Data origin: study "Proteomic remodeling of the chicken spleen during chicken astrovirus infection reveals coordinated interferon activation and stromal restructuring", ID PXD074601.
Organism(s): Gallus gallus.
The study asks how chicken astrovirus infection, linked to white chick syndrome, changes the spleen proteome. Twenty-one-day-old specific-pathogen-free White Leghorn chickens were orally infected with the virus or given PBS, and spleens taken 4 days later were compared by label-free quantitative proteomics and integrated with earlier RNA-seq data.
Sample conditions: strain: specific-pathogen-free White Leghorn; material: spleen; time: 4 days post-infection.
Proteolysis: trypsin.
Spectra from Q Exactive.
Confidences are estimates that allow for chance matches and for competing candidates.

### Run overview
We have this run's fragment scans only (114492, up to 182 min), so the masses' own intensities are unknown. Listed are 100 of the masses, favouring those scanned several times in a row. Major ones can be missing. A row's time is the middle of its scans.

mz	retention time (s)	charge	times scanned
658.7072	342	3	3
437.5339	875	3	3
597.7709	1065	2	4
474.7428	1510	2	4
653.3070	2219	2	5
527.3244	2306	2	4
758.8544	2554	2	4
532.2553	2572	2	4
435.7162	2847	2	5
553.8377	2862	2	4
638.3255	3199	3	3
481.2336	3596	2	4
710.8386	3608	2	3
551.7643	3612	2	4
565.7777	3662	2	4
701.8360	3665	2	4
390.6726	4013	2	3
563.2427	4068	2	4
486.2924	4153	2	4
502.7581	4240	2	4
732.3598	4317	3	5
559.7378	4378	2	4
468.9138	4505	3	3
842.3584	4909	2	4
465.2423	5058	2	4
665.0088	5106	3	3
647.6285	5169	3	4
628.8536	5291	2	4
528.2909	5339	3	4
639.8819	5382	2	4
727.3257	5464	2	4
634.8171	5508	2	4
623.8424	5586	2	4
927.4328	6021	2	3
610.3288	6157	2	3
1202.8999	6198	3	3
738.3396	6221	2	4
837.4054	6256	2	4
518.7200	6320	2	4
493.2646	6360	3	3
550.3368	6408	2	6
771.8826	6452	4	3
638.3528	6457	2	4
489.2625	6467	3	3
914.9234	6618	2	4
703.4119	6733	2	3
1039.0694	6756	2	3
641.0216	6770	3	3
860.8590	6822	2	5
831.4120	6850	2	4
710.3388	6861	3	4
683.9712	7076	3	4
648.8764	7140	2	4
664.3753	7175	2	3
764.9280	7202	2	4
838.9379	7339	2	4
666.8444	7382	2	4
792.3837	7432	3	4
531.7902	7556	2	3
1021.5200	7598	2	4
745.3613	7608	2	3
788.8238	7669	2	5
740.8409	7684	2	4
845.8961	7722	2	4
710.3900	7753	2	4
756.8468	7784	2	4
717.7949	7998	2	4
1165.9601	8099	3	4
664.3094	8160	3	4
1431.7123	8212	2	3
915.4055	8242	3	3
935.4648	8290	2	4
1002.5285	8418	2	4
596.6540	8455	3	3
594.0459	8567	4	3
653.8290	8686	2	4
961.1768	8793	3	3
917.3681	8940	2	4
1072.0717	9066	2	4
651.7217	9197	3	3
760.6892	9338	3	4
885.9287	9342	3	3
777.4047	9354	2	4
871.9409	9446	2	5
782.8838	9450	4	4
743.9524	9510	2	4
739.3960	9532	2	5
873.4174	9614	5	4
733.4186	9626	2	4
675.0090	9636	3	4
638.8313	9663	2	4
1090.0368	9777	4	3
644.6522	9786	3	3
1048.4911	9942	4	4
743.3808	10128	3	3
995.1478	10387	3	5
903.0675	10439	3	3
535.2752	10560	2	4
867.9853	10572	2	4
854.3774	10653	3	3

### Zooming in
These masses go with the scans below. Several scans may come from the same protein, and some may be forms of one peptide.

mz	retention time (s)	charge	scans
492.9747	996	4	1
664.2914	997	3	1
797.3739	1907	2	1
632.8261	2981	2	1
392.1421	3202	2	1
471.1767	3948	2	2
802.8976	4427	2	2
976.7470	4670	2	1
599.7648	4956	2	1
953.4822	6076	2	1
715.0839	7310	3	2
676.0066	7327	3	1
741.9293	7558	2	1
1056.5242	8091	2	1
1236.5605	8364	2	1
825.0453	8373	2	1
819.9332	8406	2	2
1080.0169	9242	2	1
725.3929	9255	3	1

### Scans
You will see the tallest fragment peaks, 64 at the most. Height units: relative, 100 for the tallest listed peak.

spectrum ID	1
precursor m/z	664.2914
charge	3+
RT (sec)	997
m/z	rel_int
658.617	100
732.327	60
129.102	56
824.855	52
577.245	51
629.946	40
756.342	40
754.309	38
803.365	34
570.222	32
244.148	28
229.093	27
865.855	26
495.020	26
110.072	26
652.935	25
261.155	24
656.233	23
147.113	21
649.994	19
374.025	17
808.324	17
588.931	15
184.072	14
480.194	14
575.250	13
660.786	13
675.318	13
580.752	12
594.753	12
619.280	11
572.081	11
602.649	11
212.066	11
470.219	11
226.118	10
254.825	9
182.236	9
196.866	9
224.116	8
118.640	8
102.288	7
Candidate: NNNHGSGDKELAGGGGGGENK, carrying a sodium ion in place of a proton (+21.982 Da) at an undetermined site
Confidence: 0.40
Not ruled out: none found
Source protein: a variant or close relative of glutaminase (GLS2, A0A8V0YM08), if the peptide is right
Ion assignments:
mz,ion
110.07,Imm-H
129.10,y1-H2O
147.11,y1
212.07,b2-NH3
224.12,y4²⁺
229.09,b2
261.16,y2
480.19,b4
594.75,b11²⁺
658.62,prec-NH3³⁺
732.33,y9
756.34,y17²⁺
803.37,y10
865.86,b19²⁺

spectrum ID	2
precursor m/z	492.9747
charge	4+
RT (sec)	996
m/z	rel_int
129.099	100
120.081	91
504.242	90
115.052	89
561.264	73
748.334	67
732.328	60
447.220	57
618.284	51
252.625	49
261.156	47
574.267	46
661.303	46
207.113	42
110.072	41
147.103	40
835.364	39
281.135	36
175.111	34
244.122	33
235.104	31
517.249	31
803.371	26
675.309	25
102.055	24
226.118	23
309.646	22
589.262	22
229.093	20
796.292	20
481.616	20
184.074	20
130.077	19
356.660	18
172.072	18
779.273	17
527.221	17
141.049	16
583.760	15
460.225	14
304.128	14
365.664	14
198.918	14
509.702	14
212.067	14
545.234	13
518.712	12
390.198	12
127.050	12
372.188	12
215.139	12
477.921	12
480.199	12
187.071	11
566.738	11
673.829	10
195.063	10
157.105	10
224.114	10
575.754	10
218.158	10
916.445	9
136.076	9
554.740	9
Candidate: NNNHGSGDKELAGGGGGGENK
Confidence: 0.99
Not ruled out: none found
Source protein: a variant or close relative of glutaminase (GLS2, A0A8V0YM08)
Ion assignments:
mz,ion
102.06,Imm-E
110.07,Imm-H
172.07,internal GGG
187.07,internal GE
212.07,b2-NH3
224.11,y4²⁺
229.09,b2
252.63,y5²⁺
261.16,y2
281.14,y6²⁺
309.65,y7²⁺
372.19,y3-H2O
390.20,y3
447.22,y4
480.20,b4
504.24,y5
518.71,b10-NH3²⁺
527.22,b10²⁺
561.26,y6
583.76,b11²⁺
618.28,y7
675.31,y8
732.33,y9
779.27,b8-NH3
796.29,b8
803.37,y10
916.45,y11

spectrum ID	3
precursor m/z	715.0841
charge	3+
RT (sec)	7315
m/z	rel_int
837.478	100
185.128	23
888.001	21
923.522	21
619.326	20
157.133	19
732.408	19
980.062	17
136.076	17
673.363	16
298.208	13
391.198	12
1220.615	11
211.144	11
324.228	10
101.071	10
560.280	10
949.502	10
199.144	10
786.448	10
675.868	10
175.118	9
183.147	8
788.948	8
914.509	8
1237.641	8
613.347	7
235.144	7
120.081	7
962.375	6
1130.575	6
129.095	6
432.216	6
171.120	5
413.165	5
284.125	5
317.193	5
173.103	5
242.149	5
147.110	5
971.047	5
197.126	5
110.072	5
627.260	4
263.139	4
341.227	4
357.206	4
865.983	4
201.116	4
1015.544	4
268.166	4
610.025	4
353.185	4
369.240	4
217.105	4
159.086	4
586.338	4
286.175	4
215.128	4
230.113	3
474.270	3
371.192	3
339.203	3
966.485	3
Candidate: AILATPILIPENQRPPFPR
Confidence: 0.99
Not ruled out: none found
Source protein: Cadherin-13 (CDH13, P33150)
Ion assignments:
mz,ion
101.07,Imm-Q
120.08,Imm-F
157.13,a2
175.12,y1
185.13,b2
211.14,internal PI
268.17,internal LAT-H2O
286.18,internal LAT
298.21,b3
324.23,internal PIL
613.35,y5
619.33,y10²⁺
675.87,y11²⁺
732.41,y12²⁺
788.95,y13²⁺
837.48,y14²⁺
888.00,y15²⁺
914.51,y16-H2O²⁺
923.52,y16²⁺
971.05,y17-H2O²⁺
980.06,y17²⁺
1220.62,y10-NH3
1237.64,y10

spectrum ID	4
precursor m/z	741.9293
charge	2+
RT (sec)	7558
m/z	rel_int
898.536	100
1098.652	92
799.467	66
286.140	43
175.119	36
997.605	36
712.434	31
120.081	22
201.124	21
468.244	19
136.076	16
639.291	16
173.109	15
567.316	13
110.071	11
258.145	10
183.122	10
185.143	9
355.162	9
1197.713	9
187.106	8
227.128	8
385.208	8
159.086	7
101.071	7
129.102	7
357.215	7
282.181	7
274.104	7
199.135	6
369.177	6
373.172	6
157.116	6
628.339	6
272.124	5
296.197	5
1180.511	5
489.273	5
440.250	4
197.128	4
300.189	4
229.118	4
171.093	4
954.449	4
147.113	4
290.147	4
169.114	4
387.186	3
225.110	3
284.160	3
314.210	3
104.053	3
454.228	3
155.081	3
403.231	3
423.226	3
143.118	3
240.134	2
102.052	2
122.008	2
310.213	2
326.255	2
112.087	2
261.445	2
Candidate: GDIVTVVSPVLLDR
Confidence: 0.99
Not ruled out: none found
Source protein: Cadherin-13 (CDH13, P33150)
Ion assignments:
mz,ion
112.09,Imm-R-NH3
175.12,y1
187.11,internal VS
197.13,internal PV
201.12,internal VT
229.12,internal DI
258.15,a3
284.16,internal VSP
286.14,b3
290.15,y2
296.20,internal IVT-H2O
310.21,internal PVL
314.21,internal IVT
357.22,a4
385.21,b4
403.23,y3
468.24,b5-H2O
567.32,b6-H2O
712.43,y6
799.47,y7
898.54,y8
997.61,y9
1098.65,y10
1197.71,y11

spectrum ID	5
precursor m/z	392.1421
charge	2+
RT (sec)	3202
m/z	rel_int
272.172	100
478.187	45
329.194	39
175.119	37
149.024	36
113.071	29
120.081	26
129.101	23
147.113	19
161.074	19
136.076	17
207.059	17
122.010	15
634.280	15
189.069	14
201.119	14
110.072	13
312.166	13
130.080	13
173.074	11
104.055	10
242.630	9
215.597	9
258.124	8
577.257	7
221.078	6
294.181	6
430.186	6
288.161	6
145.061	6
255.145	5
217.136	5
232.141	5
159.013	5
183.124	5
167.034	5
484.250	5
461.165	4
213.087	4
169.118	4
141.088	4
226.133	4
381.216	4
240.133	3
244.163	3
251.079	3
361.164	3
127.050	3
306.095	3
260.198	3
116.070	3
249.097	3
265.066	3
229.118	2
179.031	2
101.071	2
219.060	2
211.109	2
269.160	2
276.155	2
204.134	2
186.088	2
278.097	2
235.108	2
Candidate: C[Methylthio]GVC[Methylthio]PGR
Confidence: 0.99
Not ruled out: none found
Source protein: Large ribosomal subunit protein eL34 (RPL34, A0A8V0XI58)
Ion assignments:
mz,ion
122.01,a1
175.12,y1
179.03,a2
232.14,y2
278.10,a3
306.10,b3
312.17,y3-NH3
329.19,y3
461.17,y4-NH3
478.19,y4
577.26,y5
634.28,y6

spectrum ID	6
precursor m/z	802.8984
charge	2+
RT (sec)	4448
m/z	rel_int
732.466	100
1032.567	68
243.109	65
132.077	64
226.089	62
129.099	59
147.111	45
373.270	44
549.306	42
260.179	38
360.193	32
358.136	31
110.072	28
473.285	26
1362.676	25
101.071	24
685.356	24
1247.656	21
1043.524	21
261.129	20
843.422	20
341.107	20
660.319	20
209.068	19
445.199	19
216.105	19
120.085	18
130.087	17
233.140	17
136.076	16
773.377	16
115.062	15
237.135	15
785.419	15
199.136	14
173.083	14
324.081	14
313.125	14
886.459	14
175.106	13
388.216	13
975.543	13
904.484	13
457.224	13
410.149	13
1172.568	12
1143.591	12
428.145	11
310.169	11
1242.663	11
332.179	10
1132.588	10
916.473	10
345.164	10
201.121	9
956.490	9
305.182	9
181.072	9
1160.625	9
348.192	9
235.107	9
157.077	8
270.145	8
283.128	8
Candidate: NQDSQGGADPYVIIK
Confidence: 0.99
Not ruled out: none found
Source protein: Olfactory marker protein (OMP, A0A8V0X8G8)
Ion assignments:
mz,ion
101.07,Imm-Q
130.09,y1-NH3
136.08,Imm-Y
147.11,y1
243.11,b2
341.11,b3-NH3
358.14,b3
360.19,internal PYV
428.15,b4-NH3
732.47,y6
975.54,y9
1032.57,y10
1143.59,y11-NH3
1160.63,y11
1247.66,y12
1362.68,y13

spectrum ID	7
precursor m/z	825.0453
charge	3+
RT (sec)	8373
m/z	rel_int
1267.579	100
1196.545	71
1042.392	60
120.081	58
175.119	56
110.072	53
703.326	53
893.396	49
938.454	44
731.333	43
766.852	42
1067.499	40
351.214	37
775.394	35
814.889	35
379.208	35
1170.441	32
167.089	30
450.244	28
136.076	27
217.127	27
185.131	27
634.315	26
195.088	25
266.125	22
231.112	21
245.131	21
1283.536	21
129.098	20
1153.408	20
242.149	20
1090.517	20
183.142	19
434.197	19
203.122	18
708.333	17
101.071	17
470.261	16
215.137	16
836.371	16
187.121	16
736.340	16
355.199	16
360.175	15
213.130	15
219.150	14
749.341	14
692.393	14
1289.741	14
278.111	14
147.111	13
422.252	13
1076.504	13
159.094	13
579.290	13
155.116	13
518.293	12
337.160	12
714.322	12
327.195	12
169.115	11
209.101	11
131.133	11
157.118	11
Candidate: VMETFQPSAVVLQC[Methylthio]GSDSLSGDR as its M+1 isotope
Confidence: 0.99
Not ruled out: none found
Source protein: Histone deacetylase 1 (HDAC1, P56517)
Ion assignments:
mz,ion
101.07,Imm-Q
120.08,Imm-F
175.12,y1
203.12,a2
231.11,b2
355.20,internal PSAV
434.20,y4
634.32,y6
708.33,a6
731.33,y7-H2O
736.34,b6
749.34,y7
836.37,y8
893.40,y9
1042.39,y10
1090.52,b10
1153.41,y11-NH3
1170.44,y11
1283.54,y12

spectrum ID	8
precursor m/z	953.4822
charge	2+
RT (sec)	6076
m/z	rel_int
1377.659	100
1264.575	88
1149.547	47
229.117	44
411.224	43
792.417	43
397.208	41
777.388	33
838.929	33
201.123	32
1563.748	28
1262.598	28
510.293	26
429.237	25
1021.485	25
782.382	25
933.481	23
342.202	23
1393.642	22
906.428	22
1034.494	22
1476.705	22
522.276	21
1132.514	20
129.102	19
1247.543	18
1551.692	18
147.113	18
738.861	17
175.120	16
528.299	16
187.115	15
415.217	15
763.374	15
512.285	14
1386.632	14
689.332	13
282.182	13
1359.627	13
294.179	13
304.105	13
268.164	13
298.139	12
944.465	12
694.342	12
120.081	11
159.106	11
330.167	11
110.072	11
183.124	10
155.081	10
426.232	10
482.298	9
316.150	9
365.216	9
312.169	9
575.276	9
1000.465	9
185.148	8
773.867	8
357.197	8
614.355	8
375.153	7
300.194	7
Candidate: LDISVIDQNDNRPMFK as its M+1 isotope
Confidence: 0.99
Not ruled out: none found
Source protein: Cadherin-13 (CDH13, P33150)
Ion assignments:
mz,ion
120.08,Imm-F
129.10,y1-H2O
147.11,y1
201.12,a2
229.12,b2
282.18,internal ISV-H2O
294.18,y2
298.14,internal DIS-H2O
300.19,internal ISV
316.15,internal DIS
342.20,b3
411.22,b4-H2O
415.22,internal DISV
429.24,b4
510.29,b5-H2O
522.28,y4
528.30,b5
575.28,y9²⁺
689.33,y11²⁺
738.86,y12²⁺
773.87,y13-NH3²⁺
782.38,y13²⁺
792.42,y6
838.93,y14²⁺
944.47,prec-NH3²⁺
1021.49,y8
1132.51,y9-NH3
1149.55,y9
1247.54,y10-NH3
1264.58,y10
1359.63,y11-H2O
1377.66,y11
1476.71,y12
1563.75,y13

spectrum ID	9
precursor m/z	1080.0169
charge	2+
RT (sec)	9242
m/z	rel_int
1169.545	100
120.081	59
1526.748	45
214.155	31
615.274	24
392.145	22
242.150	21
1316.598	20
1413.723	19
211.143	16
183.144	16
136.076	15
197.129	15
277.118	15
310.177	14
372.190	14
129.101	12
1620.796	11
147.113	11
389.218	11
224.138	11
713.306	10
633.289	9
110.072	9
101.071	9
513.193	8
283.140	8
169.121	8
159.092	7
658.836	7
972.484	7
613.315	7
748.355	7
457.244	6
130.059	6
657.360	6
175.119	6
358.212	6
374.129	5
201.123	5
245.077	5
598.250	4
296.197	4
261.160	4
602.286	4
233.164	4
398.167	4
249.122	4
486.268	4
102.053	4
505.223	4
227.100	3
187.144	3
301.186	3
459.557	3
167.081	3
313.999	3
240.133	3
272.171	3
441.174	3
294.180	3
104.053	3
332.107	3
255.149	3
Candidate: QLFEDPLFPANDDSLFYK
Confidence: 0.99
Not ruled out: none found
Source protein: Olfactory marker protein (OMP, A0A8V0X8G8)
Ion assignments:
mz,ion
101.07,a1
120.08,Imm-F
129.10,y1-H2O
136.08,Imm-Y
147.11,y1
201.12,internal SL
211.14,internal PL
214.16,a2
224.14,b2-H2O
233.16,internal LF-CO
242.15,b2
245.08,internal ED
249.12,internal FE-CO
261.16,internal LF
277.12,internal FE
283.14,internal PAN
310.18,y2
358.21,internal PLF
372.19,b3-NH3
389.22,b3
392.15,internal FED
398.17,internal PAND
457.24,y3
513.19,internal PANDD
615.27,b5-H2O
633.29,b5
657.36,y5
713.31,b6-NH3
972.48,b8-H2O
1169.55,y10
1526.75,y13

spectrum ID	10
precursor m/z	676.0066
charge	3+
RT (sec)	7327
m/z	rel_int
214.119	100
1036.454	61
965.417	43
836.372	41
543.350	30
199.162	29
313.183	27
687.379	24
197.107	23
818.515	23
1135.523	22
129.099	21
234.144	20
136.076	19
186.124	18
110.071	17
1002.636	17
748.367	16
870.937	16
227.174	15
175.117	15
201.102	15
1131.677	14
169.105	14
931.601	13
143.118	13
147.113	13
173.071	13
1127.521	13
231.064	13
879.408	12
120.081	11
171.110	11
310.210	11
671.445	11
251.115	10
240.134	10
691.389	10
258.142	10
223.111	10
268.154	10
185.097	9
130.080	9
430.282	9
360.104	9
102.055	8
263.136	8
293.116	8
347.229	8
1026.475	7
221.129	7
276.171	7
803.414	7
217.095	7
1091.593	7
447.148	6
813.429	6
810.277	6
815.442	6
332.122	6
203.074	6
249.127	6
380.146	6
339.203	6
Candidate: DGIDDESYEAIFKPVISK
Confidence: 0.99
Not ruled out: none found
Source protein: Histone deacetylase 1 (HDAC1, P56517)
Ion assignments:
mz,ion
102.06,Imm-E
120.08,Imm-F
136.08,Imm-Y
147.11,y1
234.14,y2
258.14,a3
347.23,y3
360.10,internal DDE
380.15,internal ESY
543.35,y5
671.45,y6
691.39,y12²⁺
813.43,y14²⁺
818.52,y7
870.94,y15²⁺
931.60,y8
1002.64,y9
1131.68,y10
Probably co-isolated: VNVAEC[Methylthio]GAEALAR (2+), giving y1 175.12, b2 214.12, y7 687.38, y8 836.37, y9 965.42, y10 1036.45, y11 1135.52

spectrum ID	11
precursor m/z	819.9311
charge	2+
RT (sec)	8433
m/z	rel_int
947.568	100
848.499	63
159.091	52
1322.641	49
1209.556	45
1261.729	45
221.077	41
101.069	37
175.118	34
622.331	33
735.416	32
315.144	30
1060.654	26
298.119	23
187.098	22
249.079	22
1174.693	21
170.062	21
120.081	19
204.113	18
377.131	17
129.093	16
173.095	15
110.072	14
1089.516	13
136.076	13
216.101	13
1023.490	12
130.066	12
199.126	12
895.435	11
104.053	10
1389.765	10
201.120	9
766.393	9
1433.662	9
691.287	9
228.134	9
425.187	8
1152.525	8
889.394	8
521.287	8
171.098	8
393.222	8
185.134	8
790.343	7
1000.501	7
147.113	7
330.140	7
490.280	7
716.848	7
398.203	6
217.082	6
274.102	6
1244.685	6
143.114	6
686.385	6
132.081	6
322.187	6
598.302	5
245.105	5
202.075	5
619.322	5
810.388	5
Candidate: C[Methylthio]VQSNIVLLTQAFR as its M+1 isotope
Confidence: 0.99
Not ruled out: none found
Source protein: glutaminase (GLS2, A0A8V0YM08)
Ion assignments:
mz,ion
120.08,Imm-F
175.12,y1
221.08,a2
228.13,internal VQ
322.19,y2
330.14,internal QSN
377.13,b3
393.22,y3
521.29,y4
622.33,y5
686.39,y12-H2O²⁺
691.29,b6
735.42,y6
848.50,y7
947.57,y8
1060.65,y9
1174.69,y10
1261.73,y11

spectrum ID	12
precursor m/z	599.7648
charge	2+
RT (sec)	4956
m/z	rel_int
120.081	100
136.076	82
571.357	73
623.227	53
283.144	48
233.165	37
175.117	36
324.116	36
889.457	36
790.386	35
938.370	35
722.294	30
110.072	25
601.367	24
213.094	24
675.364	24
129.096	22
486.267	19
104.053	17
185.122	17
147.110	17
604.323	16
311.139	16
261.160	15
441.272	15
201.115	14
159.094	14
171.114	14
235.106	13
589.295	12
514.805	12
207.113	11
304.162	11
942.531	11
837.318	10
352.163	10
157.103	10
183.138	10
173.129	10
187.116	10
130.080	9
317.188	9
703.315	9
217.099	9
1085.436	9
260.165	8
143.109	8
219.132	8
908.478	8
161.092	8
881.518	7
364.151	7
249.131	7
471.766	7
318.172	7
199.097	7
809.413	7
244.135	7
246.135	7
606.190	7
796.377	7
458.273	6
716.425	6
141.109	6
Candidate: IFTDVPSDC[Methylthio]R
Confidence: 0.99
Not ruled out: none found
Source protein: Olfactory marker protein (OMP, A0A8V0X8G8)
Ion assignments:
mz,ion
120.08,Imm-F
175.12,y1
233.17,a2
261.16,b2
324.12,y2
364.15,internal FTD
623.23,y5
722.29,y6
837.32,y7
938.37,y8
1085.44,y9
Probably co-isolated: YFVDAGAMAVR (2+), giving b2 311.14, y6 604.32, y7 675.36, y8 790.39, y9 889.46

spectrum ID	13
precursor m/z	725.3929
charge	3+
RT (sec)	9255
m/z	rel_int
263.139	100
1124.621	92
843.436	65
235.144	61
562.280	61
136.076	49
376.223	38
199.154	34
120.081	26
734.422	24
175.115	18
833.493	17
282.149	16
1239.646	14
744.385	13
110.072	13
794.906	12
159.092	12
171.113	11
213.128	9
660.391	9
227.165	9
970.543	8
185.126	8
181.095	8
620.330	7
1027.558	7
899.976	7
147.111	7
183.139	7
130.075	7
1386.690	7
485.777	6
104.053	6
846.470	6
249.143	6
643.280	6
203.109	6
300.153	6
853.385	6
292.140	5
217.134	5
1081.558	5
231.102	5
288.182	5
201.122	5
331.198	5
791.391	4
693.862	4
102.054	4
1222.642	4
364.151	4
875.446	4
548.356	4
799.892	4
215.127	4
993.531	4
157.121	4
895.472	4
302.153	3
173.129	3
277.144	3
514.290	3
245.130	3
Candidate: YVIIPTTFDPGHVGEFLLR
Confidence: 0.99
Not ruled out: none found
Source protein: Olfactory marker protein (OMP, A0A8V0X8G8)
Ion assignments:
mz,ion
102.05,Imm-E
110.07,Imm-H
120.08,Imm-F
136.08,Imm-Y
235.14,a2
245.13,b2-H2O
263.14,b2
292.14,internal PGH
364.15,internal TFD
376.22,b3
485.78,y8²⁺
514.29,y9²⁺
548.36,y4
620.33,y11²⁺
693.86,y12²⁺
734.42,y6
744.39,y13²⁺
794.91,y14²⁺
833.49,y7
843.44,y15²⁺
899.98,y16²⁺
970.54,y8
1027.56,y9
1124.62,y10
1239.65,y11

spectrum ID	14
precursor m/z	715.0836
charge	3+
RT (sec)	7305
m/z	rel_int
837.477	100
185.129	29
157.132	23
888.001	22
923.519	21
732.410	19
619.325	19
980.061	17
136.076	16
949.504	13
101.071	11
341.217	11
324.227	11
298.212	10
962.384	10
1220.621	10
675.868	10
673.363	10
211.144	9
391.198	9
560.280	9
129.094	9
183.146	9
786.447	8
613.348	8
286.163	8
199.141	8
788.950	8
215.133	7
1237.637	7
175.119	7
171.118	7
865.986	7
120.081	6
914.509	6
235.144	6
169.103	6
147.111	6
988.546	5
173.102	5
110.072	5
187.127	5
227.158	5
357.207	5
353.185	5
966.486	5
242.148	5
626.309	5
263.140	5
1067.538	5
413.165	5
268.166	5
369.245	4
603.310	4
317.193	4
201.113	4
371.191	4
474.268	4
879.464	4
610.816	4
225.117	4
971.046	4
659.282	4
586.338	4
Same precursor as scan 3 and at about the same time. Recurring here: scan 3's y10²⁺, y11²⁺, y12²⁺, y13²⁺, y14²⁺, y15²⁺, y16²⁺ and y17²⁺.
Candidate: AILATPILIPENQRPPFPR
Confidence: 0.99
Not ruled out: none found
Source protein: Cadherin-13 (CDH13, P33150)
Ion assignments:
mz,ion
101.07,Imm-Q
120.08,Imm-F
157.13,a2
175.12,y1
185.13,b2
211.14,internal PI
298.21,b3
324.23,internal PIL
610.82,y10-NH3²⁺
613.35,y5
619.33,y10²⁺
675.87,y11²⁺
732.41,y12²⁺
788.95,y13²⁺
837.48,y14²⁺
888.00,y15²⁺
914.51,y16-H2O²⁺
923.52,y16²⁺
980.06,y17²⁺
1220.62,y10-NH3
1237.64,y10

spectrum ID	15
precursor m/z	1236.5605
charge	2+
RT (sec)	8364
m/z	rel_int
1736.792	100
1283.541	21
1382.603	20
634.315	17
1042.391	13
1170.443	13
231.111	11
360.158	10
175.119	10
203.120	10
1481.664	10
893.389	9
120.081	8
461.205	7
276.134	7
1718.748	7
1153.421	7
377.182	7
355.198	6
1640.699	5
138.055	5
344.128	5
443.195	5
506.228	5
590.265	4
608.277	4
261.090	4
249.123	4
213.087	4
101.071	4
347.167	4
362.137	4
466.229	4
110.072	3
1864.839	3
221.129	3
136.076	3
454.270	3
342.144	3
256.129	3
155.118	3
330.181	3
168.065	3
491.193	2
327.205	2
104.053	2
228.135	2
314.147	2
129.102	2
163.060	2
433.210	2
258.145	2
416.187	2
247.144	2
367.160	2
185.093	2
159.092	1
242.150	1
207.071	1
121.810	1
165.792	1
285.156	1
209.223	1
Candidate: VMETFQPSAVVLQC[Methylthio]GSDSLSGDR
Confidence: 0.99
Not ruled out: none found
Source protein: Histone deacetylase 1 (HDAC1, P56517)
Ion assignments:
mz,ion
101.07,Imm-Q
104.05,Imm-M
120.08,Imm-F
175.12,y1
185.09,internal PS
203.12,a2
221.13,internal TF-CO
231.11,internal TF-H2O
242.15,internal LQ
249.12,internal TF
256.13,internal PSA
258.15,internal SAV
261.09,internal ME
276.13,internal FQ
342.14,b3-H2O
344.13,internal MET-H2O
347.17,y3
355.20,internal PSAV
360.16,b3
362.14,internal MET
377.18,internal TFQ
416.19,y4-H2O
433.21,a4
443.20,b4-H2O
461.21,b4
590.27,b5-H2O
608.28,b5
634.32,y6
893.39,y9
1042.39,y10
1153.42,y11-NH3
1170.44,y11
1283.54,y12
1382.60,y13
1481.66,y14
1736.79,y17
1864.84,y18

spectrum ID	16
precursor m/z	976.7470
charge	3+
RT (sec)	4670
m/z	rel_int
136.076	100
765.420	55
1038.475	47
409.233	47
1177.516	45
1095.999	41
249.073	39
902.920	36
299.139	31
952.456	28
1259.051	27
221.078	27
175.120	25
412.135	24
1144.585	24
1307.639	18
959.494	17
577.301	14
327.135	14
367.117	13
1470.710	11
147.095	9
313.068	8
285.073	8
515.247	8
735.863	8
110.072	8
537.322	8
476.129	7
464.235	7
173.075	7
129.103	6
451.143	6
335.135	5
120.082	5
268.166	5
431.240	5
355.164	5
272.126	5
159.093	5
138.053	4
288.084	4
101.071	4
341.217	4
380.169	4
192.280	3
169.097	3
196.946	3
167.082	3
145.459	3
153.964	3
Candidate: VC[Methylthio]YYYDGDVGNYYYGQGHPMKPHR
Confidence: 0.99
Not ruled out: none found
Source protein: Histone deacetylase 1 (HDAC1, P56517)
Ion assignments:
mz,ion
101.07,Imm-Q
110.07,Imm-H
136.08,Imm-Y
175.12,y1
221.08,a2
249.07,b2
272.13,internal GDV
285.07,internal C[Methylthio]Y-CO
288.08,internal DGD
299.14,internal YY-CO
313.07,internal C[Methylthio]Y
327.14,internal YY
335.14,internal GNY
380.17,internal GQGH
409.23,y3
412.14,b3
476.13,internal C[Methylthio]YY
537.32,y4
735.86,y12²⁺
765.42,y6
902.92,y15²⁺
952.46,y16²⁺
959.49,y8
1038.48,y18²⁺
1096.00,y19²⁺
1144.59,y10
1177.52,y20²⁺
1259.05,y21²⁺
1307.64,y11
1470.71,y12

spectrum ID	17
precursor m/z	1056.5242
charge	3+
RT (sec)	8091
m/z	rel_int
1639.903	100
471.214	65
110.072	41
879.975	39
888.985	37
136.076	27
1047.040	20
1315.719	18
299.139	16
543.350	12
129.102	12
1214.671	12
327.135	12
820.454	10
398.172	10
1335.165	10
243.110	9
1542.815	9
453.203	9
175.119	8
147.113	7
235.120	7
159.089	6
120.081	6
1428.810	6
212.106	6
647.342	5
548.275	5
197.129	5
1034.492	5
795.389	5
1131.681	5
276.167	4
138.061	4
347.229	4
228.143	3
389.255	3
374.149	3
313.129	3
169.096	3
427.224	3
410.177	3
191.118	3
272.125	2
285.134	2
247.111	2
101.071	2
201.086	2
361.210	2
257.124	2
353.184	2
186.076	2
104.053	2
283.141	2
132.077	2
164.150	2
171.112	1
Candidate: YYAVN[Deamidated]YPLRDGIDDESYEAIFKPVISK as its M+1 isotope
Confidence: 0.45
Not ruled out: YYAVNYPLRDGIDDESYEAIFKPVISK as its M+2 isotope 0.10
Source protein: Histone deacetylase 1 (HDAC1, P56517), if the peptide is right
Ion assignments for the leading candidate:
mz,ion
120.08,Imm-F
129.10,y1-H2O
136.08,Imm-Y
147.11,y1
299.14,a2
327.14,b2
347.23,y3
398.17,b3
543.35,y5
1131.68,y10

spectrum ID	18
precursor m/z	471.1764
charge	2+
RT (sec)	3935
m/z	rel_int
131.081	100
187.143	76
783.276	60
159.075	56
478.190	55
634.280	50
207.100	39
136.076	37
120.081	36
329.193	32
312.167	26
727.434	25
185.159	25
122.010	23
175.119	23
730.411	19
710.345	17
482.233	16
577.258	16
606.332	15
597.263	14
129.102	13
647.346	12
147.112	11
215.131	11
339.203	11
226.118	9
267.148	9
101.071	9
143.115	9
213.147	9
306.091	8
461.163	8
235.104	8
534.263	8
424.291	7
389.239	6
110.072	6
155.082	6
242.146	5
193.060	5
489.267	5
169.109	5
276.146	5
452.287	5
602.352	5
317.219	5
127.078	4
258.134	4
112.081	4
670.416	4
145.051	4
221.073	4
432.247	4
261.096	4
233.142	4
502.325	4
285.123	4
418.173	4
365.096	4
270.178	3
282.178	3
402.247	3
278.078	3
Compared with scan 5, this peptide measures about 158.07 Da heavier. Shared peaks include scan 5's y1, y3, y4, y5 and y6.
Candidate: SAC[Methylthio]GVC[Methylthio]PGR
Confidence: 0.99
Not ruled out: none found
Source protein: Large ribosomal subunit protein eL34 (RPL34, A0A8V0XI58)
Ion assignments:
mz,ion
131.08,a2
155.08,internal PG
159.08,b2
175.12,y1
312.17,y3-NH3
329.19,y3
365.10,b4
461.16,y4-NH3
478.19,y4
577.26,y5
634.28,y6
783.28,y7

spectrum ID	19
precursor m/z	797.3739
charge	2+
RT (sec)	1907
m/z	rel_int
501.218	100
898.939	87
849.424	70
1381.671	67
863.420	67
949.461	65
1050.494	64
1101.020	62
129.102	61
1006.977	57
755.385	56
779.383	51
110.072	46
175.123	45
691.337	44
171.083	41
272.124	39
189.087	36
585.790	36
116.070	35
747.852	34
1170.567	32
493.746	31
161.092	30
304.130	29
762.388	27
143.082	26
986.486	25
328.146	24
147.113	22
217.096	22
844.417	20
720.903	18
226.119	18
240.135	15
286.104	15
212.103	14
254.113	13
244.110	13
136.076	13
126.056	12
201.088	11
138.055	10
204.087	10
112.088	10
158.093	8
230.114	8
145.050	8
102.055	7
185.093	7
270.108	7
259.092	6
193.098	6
Candidate: unidentified

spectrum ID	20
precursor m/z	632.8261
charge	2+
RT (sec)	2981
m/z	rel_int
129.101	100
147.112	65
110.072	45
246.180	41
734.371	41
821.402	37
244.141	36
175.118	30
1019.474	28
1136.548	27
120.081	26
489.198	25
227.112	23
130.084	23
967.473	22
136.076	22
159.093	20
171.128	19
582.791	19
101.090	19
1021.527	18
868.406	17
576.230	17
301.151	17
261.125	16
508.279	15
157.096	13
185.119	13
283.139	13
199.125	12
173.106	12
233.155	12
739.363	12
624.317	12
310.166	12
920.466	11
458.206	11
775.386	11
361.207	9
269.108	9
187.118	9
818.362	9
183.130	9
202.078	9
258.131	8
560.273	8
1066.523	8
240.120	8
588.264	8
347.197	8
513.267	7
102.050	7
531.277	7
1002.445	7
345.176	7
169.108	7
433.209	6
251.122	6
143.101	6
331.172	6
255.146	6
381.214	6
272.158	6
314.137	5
Candidate: KDTVSPEFDVK
Confidence: 0.99
Not ruled out: none found
Source protein: Olfactory marker protein (OMP, A0A8V0X8G8)
Ion assignments:
mz,ion
120.08,Imm-F
129.10,y1-H2O
130.08,y1-NH3
147.11,y1
246.18,y2
314.14,internal SPE
345.18,b3
361.21,y3
489.20,internal PEFD
508.28,y4
513.27,b5-H2O
531.28,b5
560.27,y10-NH3²⁺
588.26,internal PEFDV
624.32,prec-NH3²⁺
734.37,y6
739.36,b7-H2O
821.40,y7
920.47,y8
1002.45,b9-NH3
1019.47,b9
1021.53,y9
1136.55,y10

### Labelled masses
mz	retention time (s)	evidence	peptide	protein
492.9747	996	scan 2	NNNHGSGDKELAGGGGGGENK	a variant or close relative of GLS2
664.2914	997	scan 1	NNNHGSGDKELAGGGGGGENK and a sodium ion in place of a proton (+21.982 Da), position not fixed by the fragments (only a guess)	a variant or close relative of GLS2, if the peptide is right
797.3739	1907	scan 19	not assigned	-
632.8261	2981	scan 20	KDTVSPEFDVK	OMP
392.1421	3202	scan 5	C[Methylthio]GVC[Methylthio]PGR	RPL34
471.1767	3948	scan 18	SAC[Methylthio]GVC[Methylthio]PGR	RPL34
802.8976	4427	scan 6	NQDSQGGADPYVIIK	OMP
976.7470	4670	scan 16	VC[Methylthio]YYYDGDVGNYYYGQGHPMKPHR	HDAC1
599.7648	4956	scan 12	IFTDVPSDC[Methylthio]R	OMP
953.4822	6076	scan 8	LDISVIDQNDNRPMFK as its M+1 isotope	CDH13
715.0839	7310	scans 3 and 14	AILATPILIPENQRPPFPR	CDH13
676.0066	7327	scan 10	DGIDDESYEAIFKPVISK	HDAC1
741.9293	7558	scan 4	GDIVTVVSPVLLDR	CDH13
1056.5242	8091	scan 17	YYAVN[Deamidated]YPLRDGIDDESYEAIFKPVISK as its M+1 isotope (only a guess)	HDAC1, if the peptide is right
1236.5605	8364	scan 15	VMETFQPSAVVLQC[Methylthio]GSDSLSGDR	HDAC1
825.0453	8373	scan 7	VMETFQPSAVVLQC[Methylthio]GSDSLSGDR as its M+1 isotope	HDAC1
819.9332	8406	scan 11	C[Methylthio]VQSNIVLLTQAFR as its M+1 isotope	GLS2
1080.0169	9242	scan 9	QLFEDPLFPANDDSLFYK	OMP
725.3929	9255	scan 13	YVIIPTTFDPGHVGEFLLR	OMP

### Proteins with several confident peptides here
- Scans 2 and 11: 2 peptides of glutaminase (GLS2, A0A8V0YM08) or of its close relatives. Scan 1 may belong here too.
- Scans 3, 4, 8 and 14: 3 peptides of Cadherin-13 (CDH13, P33150). These scans cover residues 139-157, 231-246 and 306-319 of its 712 residues.
- Scans 5 and 18: 2 peptides of Large ribosomal subunit protein eL34 (RPL34, A0A8V0XI58). These scans cover residues 44-52 of its 208 residues.
- Scans 6, 9, 12, 13 and 20: 5 peptides of Olfactory marker protein (OMP, A0A8V0X8G8). These scans cover residues 25-42, 467-495, 530-544 and 556-566 of its 634 residues.
- Scans 7, 10, 15 and 16: 3 peptides of Histone deacetylase 1 (HDAC1, P56517). These scans cover residues 11-34 and 230-270 of its 480 residues. Scan 17 may belong here too.